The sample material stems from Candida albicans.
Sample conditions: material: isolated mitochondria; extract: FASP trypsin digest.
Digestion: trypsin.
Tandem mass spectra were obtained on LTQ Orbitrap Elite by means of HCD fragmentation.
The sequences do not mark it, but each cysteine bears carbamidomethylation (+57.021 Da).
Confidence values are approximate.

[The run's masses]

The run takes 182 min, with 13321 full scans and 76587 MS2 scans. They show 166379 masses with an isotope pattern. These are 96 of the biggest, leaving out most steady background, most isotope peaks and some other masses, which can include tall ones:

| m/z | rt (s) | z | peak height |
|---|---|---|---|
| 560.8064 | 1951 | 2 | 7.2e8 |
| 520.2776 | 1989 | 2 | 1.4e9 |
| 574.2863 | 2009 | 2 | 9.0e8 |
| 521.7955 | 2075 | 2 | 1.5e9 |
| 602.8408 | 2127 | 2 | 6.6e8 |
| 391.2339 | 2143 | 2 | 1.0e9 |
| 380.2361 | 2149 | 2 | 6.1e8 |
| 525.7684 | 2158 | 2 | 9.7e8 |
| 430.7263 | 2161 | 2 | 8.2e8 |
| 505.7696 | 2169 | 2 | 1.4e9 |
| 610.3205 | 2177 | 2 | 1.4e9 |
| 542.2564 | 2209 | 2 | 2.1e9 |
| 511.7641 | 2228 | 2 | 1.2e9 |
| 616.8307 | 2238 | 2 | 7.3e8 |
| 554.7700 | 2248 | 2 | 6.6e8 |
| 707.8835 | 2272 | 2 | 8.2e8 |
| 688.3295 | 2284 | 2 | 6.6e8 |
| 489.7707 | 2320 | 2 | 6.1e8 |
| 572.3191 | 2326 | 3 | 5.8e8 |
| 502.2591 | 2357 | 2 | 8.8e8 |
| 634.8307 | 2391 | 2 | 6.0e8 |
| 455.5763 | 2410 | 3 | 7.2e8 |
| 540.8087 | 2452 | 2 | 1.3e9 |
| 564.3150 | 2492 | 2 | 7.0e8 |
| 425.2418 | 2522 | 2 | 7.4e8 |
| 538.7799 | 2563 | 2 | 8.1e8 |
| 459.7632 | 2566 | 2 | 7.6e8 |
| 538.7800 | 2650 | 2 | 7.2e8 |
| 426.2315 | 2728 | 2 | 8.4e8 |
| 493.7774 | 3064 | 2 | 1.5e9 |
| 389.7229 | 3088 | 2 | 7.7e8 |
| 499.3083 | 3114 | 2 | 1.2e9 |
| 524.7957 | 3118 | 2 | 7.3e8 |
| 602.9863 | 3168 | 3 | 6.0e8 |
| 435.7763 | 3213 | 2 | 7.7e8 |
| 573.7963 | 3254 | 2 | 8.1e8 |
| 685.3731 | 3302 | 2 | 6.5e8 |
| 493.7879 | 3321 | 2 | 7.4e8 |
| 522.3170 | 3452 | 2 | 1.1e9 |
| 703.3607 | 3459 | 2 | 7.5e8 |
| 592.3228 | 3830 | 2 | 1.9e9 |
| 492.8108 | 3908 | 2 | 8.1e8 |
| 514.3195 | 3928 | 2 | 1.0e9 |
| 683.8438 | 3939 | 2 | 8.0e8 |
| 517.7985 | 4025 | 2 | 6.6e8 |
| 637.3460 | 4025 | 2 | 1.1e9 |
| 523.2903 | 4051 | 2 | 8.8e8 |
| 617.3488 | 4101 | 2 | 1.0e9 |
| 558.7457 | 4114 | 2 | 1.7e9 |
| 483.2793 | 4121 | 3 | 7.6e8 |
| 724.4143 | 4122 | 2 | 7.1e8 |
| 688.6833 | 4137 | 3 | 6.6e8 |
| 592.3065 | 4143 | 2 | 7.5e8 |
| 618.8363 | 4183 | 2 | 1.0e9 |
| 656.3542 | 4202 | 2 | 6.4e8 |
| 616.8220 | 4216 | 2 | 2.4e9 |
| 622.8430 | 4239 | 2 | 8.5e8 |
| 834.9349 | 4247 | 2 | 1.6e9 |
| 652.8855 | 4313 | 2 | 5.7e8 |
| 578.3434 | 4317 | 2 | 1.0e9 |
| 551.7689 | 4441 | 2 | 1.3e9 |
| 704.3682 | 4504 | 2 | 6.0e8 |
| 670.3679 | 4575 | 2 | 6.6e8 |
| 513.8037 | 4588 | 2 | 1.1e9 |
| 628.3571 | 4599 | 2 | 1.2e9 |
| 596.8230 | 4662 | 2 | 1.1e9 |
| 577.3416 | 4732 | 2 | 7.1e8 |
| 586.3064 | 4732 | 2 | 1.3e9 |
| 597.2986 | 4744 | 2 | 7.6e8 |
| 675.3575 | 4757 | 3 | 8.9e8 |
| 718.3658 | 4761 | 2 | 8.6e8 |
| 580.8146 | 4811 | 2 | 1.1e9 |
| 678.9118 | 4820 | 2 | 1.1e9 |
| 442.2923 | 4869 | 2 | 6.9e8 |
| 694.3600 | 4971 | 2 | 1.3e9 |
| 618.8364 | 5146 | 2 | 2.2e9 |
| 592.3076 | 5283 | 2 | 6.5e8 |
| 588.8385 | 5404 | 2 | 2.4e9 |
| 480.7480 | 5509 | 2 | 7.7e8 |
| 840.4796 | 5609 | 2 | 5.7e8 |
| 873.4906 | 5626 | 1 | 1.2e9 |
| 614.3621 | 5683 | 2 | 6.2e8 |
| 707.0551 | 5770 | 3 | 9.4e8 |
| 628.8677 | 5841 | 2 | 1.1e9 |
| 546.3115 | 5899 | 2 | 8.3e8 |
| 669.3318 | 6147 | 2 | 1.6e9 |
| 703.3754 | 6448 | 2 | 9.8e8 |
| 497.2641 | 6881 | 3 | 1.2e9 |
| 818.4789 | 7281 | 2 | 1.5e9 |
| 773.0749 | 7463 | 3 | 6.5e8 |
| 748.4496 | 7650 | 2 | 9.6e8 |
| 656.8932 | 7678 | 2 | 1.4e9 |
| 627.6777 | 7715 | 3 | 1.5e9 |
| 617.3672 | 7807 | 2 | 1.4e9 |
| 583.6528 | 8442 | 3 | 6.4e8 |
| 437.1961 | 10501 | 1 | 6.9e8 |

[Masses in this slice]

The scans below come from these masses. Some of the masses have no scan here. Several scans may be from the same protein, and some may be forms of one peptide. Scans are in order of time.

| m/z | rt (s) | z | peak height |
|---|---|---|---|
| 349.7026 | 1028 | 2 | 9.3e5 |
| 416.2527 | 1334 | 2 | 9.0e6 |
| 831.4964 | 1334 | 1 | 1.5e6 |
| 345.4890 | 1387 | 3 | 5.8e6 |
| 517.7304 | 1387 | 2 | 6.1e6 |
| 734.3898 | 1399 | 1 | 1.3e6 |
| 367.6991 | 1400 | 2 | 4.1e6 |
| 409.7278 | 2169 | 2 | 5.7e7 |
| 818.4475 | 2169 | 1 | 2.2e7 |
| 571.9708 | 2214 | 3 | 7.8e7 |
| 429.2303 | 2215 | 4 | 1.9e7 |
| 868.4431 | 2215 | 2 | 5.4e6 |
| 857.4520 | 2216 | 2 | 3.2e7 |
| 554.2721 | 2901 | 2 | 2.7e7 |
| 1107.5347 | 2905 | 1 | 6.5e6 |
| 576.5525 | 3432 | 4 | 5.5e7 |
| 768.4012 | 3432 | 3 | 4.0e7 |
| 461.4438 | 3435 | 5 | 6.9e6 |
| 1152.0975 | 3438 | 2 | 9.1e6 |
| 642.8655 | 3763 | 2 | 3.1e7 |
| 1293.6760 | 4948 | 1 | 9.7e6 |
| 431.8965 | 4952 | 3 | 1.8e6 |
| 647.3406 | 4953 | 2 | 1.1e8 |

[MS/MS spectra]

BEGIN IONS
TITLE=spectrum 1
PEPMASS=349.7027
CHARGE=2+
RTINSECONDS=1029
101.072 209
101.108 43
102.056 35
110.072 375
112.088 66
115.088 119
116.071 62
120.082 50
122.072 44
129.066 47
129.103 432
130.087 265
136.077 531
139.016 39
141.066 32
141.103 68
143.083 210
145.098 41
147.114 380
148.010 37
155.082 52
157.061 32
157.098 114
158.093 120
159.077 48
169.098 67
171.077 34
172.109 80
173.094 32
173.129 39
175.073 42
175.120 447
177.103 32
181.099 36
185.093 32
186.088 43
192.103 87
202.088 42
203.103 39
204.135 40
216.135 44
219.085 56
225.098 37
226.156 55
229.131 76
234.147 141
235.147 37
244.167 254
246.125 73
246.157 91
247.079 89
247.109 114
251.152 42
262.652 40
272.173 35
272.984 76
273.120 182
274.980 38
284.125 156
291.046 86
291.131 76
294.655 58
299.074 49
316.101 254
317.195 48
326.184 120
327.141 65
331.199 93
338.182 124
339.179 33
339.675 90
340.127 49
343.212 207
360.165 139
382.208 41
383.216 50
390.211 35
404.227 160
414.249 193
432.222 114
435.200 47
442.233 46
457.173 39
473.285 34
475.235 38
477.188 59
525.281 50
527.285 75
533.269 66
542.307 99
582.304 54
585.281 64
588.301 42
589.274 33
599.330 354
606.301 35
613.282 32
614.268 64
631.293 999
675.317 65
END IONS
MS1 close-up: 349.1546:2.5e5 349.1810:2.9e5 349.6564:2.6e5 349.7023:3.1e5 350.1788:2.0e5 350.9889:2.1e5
Candidates, best first:
1. VGQAPAR (prob. 99%)
Protein: Acetyl-CoA acetyltransferase (ERG10, A0A1D8PH52)
Ions assigned:
175.12 y1
246.16 y2
343.21 y3
414.25 y4
542.31 y5
599.33 y6
157.10 b2
158.09 y1-NH3
229.13 y2-NH3
326.18 y3-NH3
525.28 y5-NH3
582.30 y6-NH3
338.18 b4-H2O
129.10 a2
101.07 immonium Q
112.09 immonium R-NH3

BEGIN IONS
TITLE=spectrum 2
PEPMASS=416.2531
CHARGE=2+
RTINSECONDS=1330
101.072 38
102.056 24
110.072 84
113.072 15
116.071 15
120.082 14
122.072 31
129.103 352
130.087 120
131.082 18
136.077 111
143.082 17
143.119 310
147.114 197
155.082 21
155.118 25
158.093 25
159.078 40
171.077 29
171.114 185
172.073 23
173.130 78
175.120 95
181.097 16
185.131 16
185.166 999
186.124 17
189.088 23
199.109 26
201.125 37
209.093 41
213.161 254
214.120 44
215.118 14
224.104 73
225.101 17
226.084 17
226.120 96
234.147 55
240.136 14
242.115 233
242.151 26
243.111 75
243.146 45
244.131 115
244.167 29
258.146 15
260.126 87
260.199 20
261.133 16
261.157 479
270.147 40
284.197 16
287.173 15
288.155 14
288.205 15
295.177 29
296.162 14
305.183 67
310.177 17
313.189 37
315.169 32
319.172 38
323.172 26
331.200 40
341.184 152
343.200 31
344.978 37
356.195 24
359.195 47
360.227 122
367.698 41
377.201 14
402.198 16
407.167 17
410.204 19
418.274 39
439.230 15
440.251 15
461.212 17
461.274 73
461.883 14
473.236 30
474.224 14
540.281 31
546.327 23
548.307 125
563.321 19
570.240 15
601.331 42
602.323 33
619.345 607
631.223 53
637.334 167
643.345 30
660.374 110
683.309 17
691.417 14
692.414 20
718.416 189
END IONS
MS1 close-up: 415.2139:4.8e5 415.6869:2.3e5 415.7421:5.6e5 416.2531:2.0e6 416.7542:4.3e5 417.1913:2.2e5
Candidates, best first:
1. IVASTVNK (prob. 99%)
Protein: Acetyl-CoA acetyltransferase (ERG10, A0A1D8PH52)
Ions assigned:
147.11 y1
261.16 y2
360.23 y3
461.27 y4
548.31 y5
619.35 y6
310.18 y6 2+
718.42 y7
213.16 b2
284.20 b3
129.10 y1-H2O
130.09 y1-NH3
243.15 y2-H2O
244.13 y2-NH3
343.20 y3-NH3
601.33 y6-H2O
602.32 y6-NH3
185.17 a2
131.08 internal-AS-CO
143.12 internal-VA-CO
159.08 internal-AS
171.08 internal-ST-H2O
171.11 internal-VA
173.13 internal-TV-CO
186.12 internal-VN-CO
189.09 internal-ST
201.13 internal-TV
214.12 internal-VN
240.14 internal-VAS-H2O
242.12 internal-AST-H2O
258.15 internal-VAS
260.13 internal-AST
270.15 internal-STV-H2O
288.16 internal-STV
315.17 internal-TVN
359.20 internal-VAST
402.20 internal-STVN

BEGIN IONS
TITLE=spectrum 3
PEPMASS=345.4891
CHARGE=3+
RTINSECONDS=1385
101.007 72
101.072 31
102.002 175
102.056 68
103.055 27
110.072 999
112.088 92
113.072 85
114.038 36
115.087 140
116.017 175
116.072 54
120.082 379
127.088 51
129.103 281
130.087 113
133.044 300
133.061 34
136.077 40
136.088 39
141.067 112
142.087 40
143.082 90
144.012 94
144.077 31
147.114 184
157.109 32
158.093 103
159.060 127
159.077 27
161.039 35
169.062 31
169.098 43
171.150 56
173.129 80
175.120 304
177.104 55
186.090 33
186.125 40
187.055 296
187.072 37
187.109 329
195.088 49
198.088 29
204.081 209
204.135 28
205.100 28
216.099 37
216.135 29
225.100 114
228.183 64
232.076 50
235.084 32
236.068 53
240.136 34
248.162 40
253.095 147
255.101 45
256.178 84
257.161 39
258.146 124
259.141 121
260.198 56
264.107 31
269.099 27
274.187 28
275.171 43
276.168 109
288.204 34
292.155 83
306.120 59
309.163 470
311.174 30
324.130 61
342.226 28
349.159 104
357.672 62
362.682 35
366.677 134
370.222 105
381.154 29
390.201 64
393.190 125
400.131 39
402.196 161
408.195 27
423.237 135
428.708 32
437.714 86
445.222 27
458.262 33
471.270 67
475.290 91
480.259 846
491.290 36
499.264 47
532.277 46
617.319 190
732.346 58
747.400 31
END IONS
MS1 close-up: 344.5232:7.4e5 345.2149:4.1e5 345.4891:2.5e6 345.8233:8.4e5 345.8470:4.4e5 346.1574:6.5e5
Candidates, best first:
1. CAADHGFTR (prob. 99%)
Protein: Acetyl-CoA acetyltransferase (ERG10, A0A1D8PH52)
Ions assigned:
175.12 y1
276.17 y2
423.24 y3
480.26 y4
617.32 y5
309.16 y5 2+
732.35 y6
366.68 y6 2+
402.20 y7 2+
437.71 y8 2+
232.08 b2
157.11 y1-H2O
158.09 y1-NH3
259.14 y2-NH3
357.67 y6-H2O 2+
393.19 y7-H2O 2+
428.71 y8-H2O 2+
400.13 b4-H2O
269.10 b5-H2O 2+
133.04 a1
204.08 a2
115.09 internal-AA-CO
143.08 internal-AA
159.08 internal-AD-CO
177.10 internal-GF-CO
187.07 internal-AD
195.09 internal-HG
205.10 internal-GF
225.10 internal-DH-CO
253.10 internal-DH
324.13 internal-ADH
381.15 internal-ADHG
110.07 immonium H
112.09 immonium R-NH3
120.08 immonium F

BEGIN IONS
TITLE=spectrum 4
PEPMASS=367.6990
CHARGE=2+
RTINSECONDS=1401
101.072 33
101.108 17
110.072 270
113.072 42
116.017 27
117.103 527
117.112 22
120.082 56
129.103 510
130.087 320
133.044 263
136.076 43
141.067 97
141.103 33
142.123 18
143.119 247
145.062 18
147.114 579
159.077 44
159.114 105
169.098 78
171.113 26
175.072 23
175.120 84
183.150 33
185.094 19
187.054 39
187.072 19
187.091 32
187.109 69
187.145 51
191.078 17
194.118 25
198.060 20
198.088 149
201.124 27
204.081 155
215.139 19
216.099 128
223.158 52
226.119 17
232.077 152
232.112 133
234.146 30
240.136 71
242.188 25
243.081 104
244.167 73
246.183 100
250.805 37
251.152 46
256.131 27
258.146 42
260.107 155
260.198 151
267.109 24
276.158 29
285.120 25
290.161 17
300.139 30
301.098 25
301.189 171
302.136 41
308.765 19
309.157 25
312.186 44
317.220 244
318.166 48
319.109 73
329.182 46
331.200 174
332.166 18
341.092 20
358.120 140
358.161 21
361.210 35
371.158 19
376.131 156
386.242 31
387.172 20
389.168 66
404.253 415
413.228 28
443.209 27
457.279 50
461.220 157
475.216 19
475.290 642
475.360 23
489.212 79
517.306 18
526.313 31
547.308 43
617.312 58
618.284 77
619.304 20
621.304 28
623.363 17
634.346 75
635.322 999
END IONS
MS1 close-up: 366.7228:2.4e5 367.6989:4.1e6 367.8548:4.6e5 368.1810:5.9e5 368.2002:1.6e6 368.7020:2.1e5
Candidates, best first:
1. VCASGLK (prob. 99%)
Protein: Acetyl-CoA acetyltransferase (ERG10, A0A1D8PH52)
Ions assigned:
147.11 y1
260.20 y2
317.22 y3
404.25 y4
475.29 y5
635.32 y6
318.17 y6 2+
260.11 b2
129.10 y1-H2O
130.09 y1-NH3
242.19 y2-H2O
386.24 y4-H2O
194.12 y4-NH3 2+
457.28 y5-H2O
617.31 y6-H2O
309.16 y6-H2O 2+
232.11 a2
141.07 internal-AS-H2O
143.12 internal-GL-CO
145.06 internal-SG
159.08 internal-AS
171.11 internal-GL
198.09 internal-ASG-H2O
204.08 internal-CA-CO
216.10 internal-ASG
232.08 internal-CA
240.14 internal-SGL-H2O
258.15 internal-SGL
301.10 internal-CAS-H2O
319.11 internal-CAS
329.18 internal-ASGL
376.13 internal-CASG
101.11 immonium K
133.04 immonium C(cam)

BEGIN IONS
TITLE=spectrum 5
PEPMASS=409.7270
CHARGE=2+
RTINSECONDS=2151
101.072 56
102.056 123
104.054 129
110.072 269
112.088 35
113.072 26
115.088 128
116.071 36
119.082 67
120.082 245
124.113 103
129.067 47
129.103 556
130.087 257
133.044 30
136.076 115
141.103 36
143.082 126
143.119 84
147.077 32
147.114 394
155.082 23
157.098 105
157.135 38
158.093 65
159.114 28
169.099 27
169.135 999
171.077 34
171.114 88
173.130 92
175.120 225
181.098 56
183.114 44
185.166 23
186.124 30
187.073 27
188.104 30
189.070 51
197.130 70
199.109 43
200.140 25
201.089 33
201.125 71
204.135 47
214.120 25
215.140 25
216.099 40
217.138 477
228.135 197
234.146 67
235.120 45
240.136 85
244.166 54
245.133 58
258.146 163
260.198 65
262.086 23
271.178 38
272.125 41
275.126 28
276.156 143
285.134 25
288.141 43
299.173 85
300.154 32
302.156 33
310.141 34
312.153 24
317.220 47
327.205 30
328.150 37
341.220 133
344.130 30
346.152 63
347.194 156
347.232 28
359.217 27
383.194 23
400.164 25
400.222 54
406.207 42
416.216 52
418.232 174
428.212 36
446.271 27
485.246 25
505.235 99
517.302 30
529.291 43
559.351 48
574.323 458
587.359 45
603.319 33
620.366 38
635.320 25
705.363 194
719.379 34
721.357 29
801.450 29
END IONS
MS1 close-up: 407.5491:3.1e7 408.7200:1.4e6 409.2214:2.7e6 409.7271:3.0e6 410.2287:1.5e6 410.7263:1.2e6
Candidates, best first:
1. LMGVAAEK (prob. 99%)
Protein: Acetyl-CoA acetyltransferase (ERG10, A0A1D8PH52)
Ions assigned:
147.11 y1
276.16 y2
347.19 y3
418.23 y4
517.30 y5
574.32 y6
705.36 y7
245.13 b2
302.16 b3
129.10 y1-H2O
130.09 y1-NH3
258.15 y2-H2O
400.22 y4-H2O
217.14 a2
228.14 internal-GVA
272.13 internal-AAE
288.14 internal-MGV
299.17 internal-GVAA
102.06 immonium E
104.05 immonium M

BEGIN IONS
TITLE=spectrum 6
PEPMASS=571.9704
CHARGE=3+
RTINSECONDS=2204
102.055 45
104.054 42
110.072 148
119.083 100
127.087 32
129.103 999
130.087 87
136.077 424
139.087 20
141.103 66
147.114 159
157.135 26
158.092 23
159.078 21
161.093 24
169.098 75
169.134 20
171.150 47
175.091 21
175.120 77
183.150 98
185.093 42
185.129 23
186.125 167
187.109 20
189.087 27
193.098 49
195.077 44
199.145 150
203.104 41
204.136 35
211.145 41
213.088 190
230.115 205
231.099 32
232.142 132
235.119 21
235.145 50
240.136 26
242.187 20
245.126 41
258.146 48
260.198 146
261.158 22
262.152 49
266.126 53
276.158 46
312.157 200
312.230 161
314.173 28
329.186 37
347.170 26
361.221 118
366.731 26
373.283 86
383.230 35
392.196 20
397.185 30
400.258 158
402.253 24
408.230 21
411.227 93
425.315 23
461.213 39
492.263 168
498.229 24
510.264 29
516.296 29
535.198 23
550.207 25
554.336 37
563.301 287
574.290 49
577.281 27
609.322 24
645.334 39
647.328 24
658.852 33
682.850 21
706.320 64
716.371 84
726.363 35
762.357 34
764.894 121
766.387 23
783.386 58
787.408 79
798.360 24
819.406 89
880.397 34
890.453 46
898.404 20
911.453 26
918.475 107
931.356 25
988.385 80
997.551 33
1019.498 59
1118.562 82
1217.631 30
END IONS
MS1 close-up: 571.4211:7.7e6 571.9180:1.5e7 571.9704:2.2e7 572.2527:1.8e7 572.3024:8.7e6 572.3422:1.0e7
Candidates, best first:
1. GKPDVVVEKDEEIEK (prob. 99%)
Protein: Acetyl-CoA acetyltransferase (ERG10, A0A1D8PH52)
Ions assigned:
147.11 y1
276.16 y2
647.33 y5
762.36 y6
890.45 y7
1019.50 y8
1118.56 y9
1217.63 y10
609.32 y10 2+
658.85 y11 2+
716.37 y12 2+
764.89 y13 2+
510.26 y13 3+
186.13 b2
129.10 y1-H2O
130.09 y1-NH3
258.15 y2-H2O
169.10 b2-NH3
240.14 b5-H2O 2+
102.06 immonium E

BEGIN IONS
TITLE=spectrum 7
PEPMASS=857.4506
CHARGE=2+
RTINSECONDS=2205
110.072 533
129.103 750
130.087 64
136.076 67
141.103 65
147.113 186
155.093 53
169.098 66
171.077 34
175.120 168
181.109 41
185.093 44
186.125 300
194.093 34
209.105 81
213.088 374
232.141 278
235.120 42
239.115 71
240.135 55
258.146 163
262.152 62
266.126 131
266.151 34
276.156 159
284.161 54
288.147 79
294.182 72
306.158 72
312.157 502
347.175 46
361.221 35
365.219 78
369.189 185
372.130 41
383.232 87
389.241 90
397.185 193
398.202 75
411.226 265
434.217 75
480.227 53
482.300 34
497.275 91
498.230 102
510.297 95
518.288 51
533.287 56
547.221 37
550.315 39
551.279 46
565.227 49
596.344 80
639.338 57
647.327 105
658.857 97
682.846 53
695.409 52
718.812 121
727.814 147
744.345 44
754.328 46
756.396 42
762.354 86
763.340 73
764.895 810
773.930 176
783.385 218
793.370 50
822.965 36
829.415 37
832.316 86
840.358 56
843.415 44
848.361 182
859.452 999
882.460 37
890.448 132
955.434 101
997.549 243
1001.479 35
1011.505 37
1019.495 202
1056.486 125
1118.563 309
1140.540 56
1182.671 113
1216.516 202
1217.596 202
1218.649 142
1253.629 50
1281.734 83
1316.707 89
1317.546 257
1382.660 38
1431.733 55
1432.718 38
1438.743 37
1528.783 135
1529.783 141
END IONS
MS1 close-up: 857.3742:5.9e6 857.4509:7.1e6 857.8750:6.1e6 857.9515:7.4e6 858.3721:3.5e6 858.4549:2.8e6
The same neutral mass as scan 6, in a different charge state and at about the same time. The peaks in common include that scan's y2, y5, y6, y7, y8, y9, y11 2+ and y13 2+.
Candidates, best first:
1. GKPDVVVEKDEEIEK (prob. 99%)
Protein: Acetyl-CoA acetyltransferase (ERG10, A0A1D8PH52)
Ions assigned:
147.11 y1
276.16 y2
389.24 y3
518.29 y4
647.33 y5
762.35 y6
890.45 y7
1019.50 y8
1118.56 y9
1316.71 y11
658.86 y11 2+
1431.73 y12
1528.78 y13
764.90 y13 2+
186.13 b2
398.20 b4
497.28 b5
596.34 b6
695.41 b7
1438.74 b13
129.10 y1-H2O
130.09 y1-NH3
258.15 y2-H2O
744.35 y6-H2O
1001.48 y8-H2O
551.28 y9-NH3 2+
169.10 b2-NH3
266.15 b3-NH3
312.16 internal-PDV
411.23 internal-PDVV
510.30 internal-PDVVV
639.34 internal-PDVVVE
1529.78 y13 M+1

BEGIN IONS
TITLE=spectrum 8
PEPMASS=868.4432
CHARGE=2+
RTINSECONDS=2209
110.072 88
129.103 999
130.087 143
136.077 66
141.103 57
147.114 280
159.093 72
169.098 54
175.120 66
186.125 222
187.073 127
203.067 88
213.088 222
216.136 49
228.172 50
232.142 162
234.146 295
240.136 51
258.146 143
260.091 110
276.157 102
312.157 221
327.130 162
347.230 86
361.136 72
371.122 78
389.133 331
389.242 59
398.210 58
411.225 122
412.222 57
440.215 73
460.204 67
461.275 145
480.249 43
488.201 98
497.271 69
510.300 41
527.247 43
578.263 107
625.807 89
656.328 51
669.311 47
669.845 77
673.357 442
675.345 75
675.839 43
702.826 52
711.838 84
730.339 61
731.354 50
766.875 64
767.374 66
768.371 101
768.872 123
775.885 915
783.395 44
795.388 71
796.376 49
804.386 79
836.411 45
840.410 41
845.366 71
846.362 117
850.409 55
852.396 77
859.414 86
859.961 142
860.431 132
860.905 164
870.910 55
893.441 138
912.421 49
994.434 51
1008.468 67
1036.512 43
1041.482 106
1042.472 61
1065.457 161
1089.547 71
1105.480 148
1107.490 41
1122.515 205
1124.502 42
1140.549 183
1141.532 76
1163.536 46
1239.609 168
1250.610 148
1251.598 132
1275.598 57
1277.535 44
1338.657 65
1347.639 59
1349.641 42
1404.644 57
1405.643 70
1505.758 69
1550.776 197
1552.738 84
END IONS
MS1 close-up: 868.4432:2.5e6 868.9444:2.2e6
Against scan 6, this peptide measures about 21.98 Da heavier. The peaks in common include scan 6's b2, y1 and y2. Moved by the same mass, divided by the ion's charge: that scan's y7 to 912.42, y8 to 1041.48, y9 to 1140.55, y10 to 1239.61, y11 2+ to 669.85.
Candidates, best first:
1. GKPDVVVEKDEEIEK, carrying a sodium ion in place of a proton (+21.982 Da) at an undetermined site (prob. 90%)
Protein: Acetyl-CoA acetyltransferase (ERG10, A0A1D8PH52)
Ions assigned:
147.11 y1
276.16 y2
389.24 y3
912.42 y7
1041.48 y8
1140.55 y9
1239.61 y10
1338.66 y11
669.85 y11 2+
1550.78 y13
775.89 y13 2+
186.13 b2
398.21 b4
497.27 b5
1089.55 b10
1347.64 b12
795.39 b14 2+
129.10 y1-H2O
130.09 y1-NH3
258.15 y2-H2O
1122.52 y9-H2O
766.88 y13-H2O 2+
767.37 y13-NH3 2+
169.10 b2-NH3
480.25 b5-NH3
312.16 internal-PDV
411.23 internal-PDVV

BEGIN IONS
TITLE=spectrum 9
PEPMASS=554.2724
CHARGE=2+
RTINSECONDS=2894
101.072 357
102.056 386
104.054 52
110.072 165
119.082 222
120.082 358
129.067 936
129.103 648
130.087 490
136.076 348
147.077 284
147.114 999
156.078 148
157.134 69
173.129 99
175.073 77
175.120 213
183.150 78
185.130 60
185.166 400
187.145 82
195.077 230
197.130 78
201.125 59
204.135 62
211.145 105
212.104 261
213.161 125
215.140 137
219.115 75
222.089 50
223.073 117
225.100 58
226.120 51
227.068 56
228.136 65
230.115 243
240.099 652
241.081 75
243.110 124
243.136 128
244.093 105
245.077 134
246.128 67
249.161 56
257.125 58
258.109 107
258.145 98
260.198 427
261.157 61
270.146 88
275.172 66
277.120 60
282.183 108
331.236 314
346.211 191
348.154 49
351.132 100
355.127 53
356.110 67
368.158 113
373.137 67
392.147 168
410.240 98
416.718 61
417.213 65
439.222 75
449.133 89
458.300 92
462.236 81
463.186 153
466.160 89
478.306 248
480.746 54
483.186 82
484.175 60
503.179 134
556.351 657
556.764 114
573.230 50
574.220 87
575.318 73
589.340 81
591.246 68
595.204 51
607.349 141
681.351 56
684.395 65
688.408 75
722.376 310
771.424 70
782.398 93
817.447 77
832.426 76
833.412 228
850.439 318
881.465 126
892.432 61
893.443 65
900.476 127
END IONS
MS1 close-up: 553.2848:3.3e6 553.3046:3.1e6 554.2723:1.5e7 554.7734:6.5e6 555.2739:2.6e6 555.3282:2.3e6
Candidates, best first:
1. EQQDEFAIK (prob. 99%)
Protein: Acetyl-CoA acetyltransferase (ERG10, A0A1D8PH52)
Ions assigned:
147.11 y1
260.20 y2
331.24 y3
478.31 y4
607.35 y5
722.38 y6
850.44 y7
258.11 b2
129.10 y1-H2O
130.09 y1-NH3
589.34 y5-H2O
832.43 y7-H2O
833.41 y7-NH3
416.72 y7-H2O 2+
417.21 y7-NH3 2+
480.75 y8-H2O 2+
240.10 b2-H2O
241.08 b2-NH3
368.16 b3-H2O
483.19 b4-H2O
484.18 b4-NH3
102.06 a1
230.12 a2
355.13 internal-QDE-H2O
373.14 internal-QDE
392.15 internal-DEF
463.19 internal-DEFA
101.07 immonium Q
120.08 immonium F

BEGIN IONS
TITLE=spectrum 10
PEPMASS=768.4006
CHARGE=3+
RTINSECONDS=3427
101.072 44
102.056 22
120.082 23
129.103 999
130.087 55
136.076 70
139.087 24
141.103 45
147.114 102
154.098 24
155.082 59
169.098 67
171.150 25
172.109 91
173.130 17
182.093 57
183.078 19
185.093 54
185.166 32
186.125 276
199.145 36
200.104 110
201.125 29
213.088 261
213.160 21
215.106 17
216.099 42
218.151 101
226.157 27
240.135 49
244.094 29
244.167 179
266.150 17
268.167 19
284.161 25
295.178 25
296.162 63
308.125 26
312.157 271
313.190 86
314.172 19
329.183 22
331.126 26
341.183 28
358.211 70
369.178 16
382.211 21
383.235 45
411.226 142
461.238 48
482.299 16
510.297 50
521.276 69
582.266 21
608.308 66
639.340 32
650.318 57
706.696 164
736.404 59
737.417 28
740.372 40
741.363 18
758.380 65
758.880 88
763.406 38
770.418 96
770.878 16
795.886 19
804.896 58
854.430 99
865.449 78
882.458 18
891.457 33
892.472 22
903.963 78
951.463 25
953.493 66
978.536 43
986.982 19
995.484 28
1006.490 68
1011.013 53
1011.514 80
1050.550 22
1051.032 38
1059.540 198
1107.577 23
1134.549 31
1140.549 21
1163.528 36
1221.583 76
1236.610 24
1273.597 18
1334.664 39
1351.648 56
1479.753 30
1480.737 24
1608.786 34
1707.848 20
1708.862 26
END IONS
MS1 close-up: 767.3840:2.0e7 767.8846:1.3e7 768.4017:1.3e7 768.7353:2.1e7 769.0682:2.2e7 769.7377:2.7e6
Relative to scan 6, the neutral mass is about 589.29 Da heavier. Recurring here: scan 6's b2 and y1. Shifted by that mass: scan 6's y2 to 865.45 (y7 here), y5 to 1236.61 (y10 here), y6 to 1351.65 (y11 here), y7 to 1479.75 (y12 here), y8 to 1608.79 (y13 here).
Candidates, best first:
1. GKPDVVVEKDEEIEKFNEAK (prob. 99%)
Protein: Acetyl-CoA acetyltransferase (ERG10, A0A1D8PH52)
Ions assigned:
147.11 y1
218.15 y2
461.24 y4
608.31 y5
736.40 y6
865.45 y7
978.54 y8
1107.58 y9
1236.61 y10
1351.65 y11
1479.75 y12
740.37 y12 2+
1608.79 y13
804.90 y13 2+
1707.85 y14
854.43 y14 2+
903.96 y15 2+
953.49 y16 2+
1011.01 y17 2+
1059.54 y18 2+
706.70 y18 3+
186.13 b2
129.10 y1-H2O
130.09 y1-NH3
201.13 y2-NH3
329.18 y3-H2O
795.89 y13-H2O 2+
1051.03 y18-NH3 2+
169.10 b2-NH3
266.15 b3-NH3
240.14 b5-H2O 2+
1050.55 b10-NH3
312.16 internal-PDV
314.17 internal-DVV
341.18 internal-KPD
411.23 internal-PDVV
510.30 internal-PDVVV
639.34 internal-PDVVVE
102.06 immonium E
120.08 immonium F
1011.51 y17 2+ M+1
1708.86 y14 M+1
Likely interfering peptide: QALSQDQLEYNPK, charge 2, m/z 767.38; its peaks: b2 200.10, y2 244.17, b3 313.19, y3 358.21, y4 521.28, y5 650.32, y6 763.41, y7 891.46, y8 1006.49, y9 1134.55, y10 1221.58, y11 1334.66

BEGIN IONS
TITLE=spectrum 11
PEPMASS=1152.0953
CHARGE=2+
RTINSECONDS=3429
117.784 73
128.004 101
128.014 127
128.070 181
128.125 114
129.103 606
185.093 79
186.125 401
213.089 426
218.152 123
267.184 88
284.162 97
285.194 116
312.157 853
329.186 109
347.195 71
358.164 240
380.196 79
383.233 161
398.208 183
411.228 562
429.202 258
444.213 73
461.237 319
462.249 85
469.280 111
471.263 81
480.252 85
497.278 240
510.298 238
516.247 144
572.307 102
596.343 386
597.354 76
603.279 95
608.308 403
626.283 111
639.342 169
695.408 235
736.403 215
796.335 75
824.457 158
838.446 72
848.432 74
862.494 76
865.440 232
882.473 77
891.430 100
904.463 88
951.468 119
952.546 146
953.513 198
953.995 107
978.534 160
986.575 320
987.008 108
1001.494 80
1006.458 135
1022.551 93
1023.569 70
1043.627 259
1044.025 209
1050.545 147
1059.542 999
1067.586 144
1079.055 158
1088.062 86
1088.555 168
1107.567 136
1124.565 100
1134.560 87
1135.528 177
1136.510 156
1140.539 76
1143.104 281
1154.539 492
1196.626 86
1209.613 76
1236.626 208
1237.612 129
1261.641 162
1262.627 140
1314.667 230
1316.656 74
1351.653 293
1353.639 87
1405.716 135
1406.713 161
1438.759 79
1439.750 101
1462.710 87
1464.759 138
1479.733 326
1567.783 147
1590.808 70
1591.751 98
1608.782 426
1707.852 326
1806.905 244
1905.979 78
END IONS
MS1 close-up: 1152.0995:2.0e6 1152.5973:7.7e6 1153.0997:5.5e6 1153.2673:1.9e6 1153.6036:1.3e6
The same neutral mass as scan 10, in a different charge state and at about the same time. The peaks in common include that scan's y9, y10, y11, y12, y13, y14, y16 2+ and y18 2+.
Candidates, best first:
1. GKPDVVVEKDEEIEKFNEAK (prob. 99%)
Protein: Acetyl-CoA acetyltransferase (ERG10, A0A1D8PH52)
Ions assigned:
218.15 y2
347.20 y3
461.24 y4
608.31 y5
736.40 y6
865.44 y7
978.53 y8
1107.57 y9
1236.63 y10
1351.65 y11
1479.73 y12
1608.78 y13
1707.85 y14
1806.91 y15
1905.98 y16
953.51 y16 2+
1059.54 y18 2+
186.13 b2
398.21 b4
497.28 b5
596.34 b6
695.41 b7
824.46 b8
952.55 b9
1067.59 b10
1196.63 b11
1438.76 b13
1567.78 b14
848.43 b15 2+
1079.06 b19 2+
129.10 y1-H2O
329.19 y3-H2O
444.21 y4-NH3
1462.71 y12-NH3
1591.75 y13-NH3
380.20 b4-H2O
480.25 b5-NH3
1050.55 b10-NH3
469.28 a5
1143.10 parent-H2O 2+
185.09 internal-PD-CO
213.09 internal-PD
312.16 internal-PDV
411.23 internal-PDVV
510.30 internal-PDVVV
639.34 internal-PDVVVE

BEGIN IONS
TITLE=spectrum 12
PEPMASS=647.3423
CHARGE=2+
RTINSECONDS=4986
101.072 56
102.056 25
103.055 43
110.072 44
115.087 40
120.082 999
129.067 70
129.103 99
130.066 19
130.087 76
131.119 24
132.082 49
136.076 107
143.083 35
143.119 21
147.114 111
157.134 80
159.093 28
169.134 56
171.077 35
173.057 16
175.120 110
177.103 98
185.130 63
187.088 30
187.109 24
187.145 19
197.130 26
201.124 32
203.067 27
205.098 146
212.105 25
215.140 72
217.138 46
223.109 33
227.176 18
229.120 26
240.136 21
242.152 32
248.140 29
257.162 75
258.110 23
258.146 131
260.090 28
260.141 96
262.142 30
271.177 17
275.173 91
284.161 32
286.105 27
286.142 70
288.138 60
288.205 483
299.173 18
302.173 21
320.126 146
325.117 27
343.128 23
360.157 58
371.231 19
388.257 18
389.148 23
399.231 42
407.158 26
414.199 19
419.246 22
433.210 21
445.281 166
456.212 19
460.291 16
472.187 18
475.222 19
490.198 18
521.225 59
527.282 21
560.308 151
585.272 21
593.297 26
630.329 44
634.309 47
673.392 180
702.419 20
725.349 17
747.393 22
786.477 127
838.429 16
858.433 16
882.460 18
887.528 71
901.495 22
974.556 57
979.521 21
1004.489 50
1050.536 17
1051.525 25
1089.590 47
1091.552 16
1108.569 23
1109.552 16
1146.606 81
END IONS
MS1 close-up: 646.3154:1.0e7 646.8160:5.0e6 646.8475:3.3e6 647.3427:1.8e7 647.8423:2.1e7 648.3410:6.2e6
Candidates, best first:
1. FGDSTLIDGIQK (prob. 99%)
Protein: Acetyl-CoA acetyltransferase (ERG10, A0A1D8PH52)
Ions assigned:
147.11 y1
275.17 y2
388.26 y3
445.28 y4
560.31 y5
673.39 y6
786.48 y7
887.53 y8
974.56 y9
1089.59 y10
1146.61 y11
205.10 b2
320.13 b3
407.16 b4
129.10 y1-H2O
130.09 y1-NH3
257.16 y2-H2O
258.15 y2-NH3
371.23 y3-NH3
187.09 b2-H2O
389.15 b4-H2O
490.20 b5-H2O
177.10 a2
173.06 internal-GD
187.15 internal-TL-CO
197.13 internal-TL-H2O
201.12 internal-ID-CO
203.07 internal-DS
215.14 internal-TL
227.18 internal-LI
229.12 internal-ID
242.15 internal-IQ
260.09 internal-GDS
284.16 internal-STL-H2O
286.14 internal-IDG
299.17 internal-GIQ
302.17 internal-STL
414.20 internal-DGIQ
101.07 immonium Q
120.08 immonium F
Likely interfering peptide: TWEQIIGSDDK, charge 2, m/z 646.31; its peaks: y2 262.14, b2 288.14, y5 521.23, y6 634.31, y7 747.39, y9 1004.49

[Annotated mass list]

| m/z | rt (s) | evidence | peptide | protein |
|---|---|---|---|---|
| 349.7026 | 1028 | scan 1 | VGQAPAR | ERG10 |
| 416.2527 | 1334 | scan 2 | IVASTVNK | ERG10 |
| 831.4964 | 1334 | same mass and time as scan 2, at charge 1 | IVASTVNK | ERG10 |
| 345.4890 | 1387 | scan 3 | CAADHGFTR | ERG10 |
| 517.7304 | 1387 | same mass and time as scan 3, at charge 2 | CAADHGFTR | ERG10 |
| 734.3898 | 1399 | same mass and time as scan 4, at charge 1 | VCASGLK | ERG10 |
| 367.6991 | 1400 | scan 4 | VCASGLK | ERG10 |
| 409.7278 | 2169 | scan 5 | LMGVAAEK | ERG10 |
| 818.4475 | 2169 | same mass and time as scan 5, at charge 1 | LMGVAAEK | ERG10 |
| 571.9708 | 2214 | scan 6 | GKPDVVVEKDEEIEK | ERG10 |
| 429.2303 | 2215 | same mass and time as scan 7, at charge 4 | GKPDVVVEKDEEIEK | ERG10 |
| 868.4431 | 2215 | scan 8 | GKPDVVVEKDEEIEK with a sodium ion in place of a proton (+21.982 Da) (unlocalised) | ERG10 |
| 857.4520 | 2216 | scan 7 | GKPDVVVEKDEEIEK | ERG10 |
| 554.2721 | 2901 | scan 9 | EQQDEFAIK | ERG10 |
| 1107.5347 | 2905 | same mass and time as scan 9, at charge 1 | EQQDEFAIK | ERG10 |
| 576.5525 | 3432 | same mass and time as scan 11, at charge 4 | GKPDVVVEKDEEIEKFNEAK | ERG10 |
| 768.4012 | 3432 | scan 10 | GKPDVVVEKDEEIEKFNEAK | ERG10 |
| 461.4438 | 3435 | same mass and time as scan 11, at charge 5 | GKPDVVVEKDEEIEKFNEAK | ERG10 |
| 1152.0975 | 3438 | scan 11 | GKPDVVVEKDEEIEKFNEAK | ERG10 |
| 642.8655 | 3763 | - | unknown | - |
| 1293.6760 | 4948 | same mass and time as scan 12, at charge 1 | FGDSTLIDGIQK | ERG10 |
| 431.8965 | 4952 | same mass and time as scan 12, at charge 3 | FGDSTLIDGIQK | ERG10 |
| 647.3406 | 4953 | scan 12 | FGDSTLIDGIQK | ERG10 |

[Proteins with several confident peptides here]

- Scans 1, 2, 3, 4, 5, 6, 7, 8, 9, 10, 11 and 12: 9 peptides of Acetyl-CoA acetyltransferase (ERG10, A0A1D8PH52). These scans cover residues 63-69, 81-95, 136-147, 158-183 and 211-230 of its 402 residues.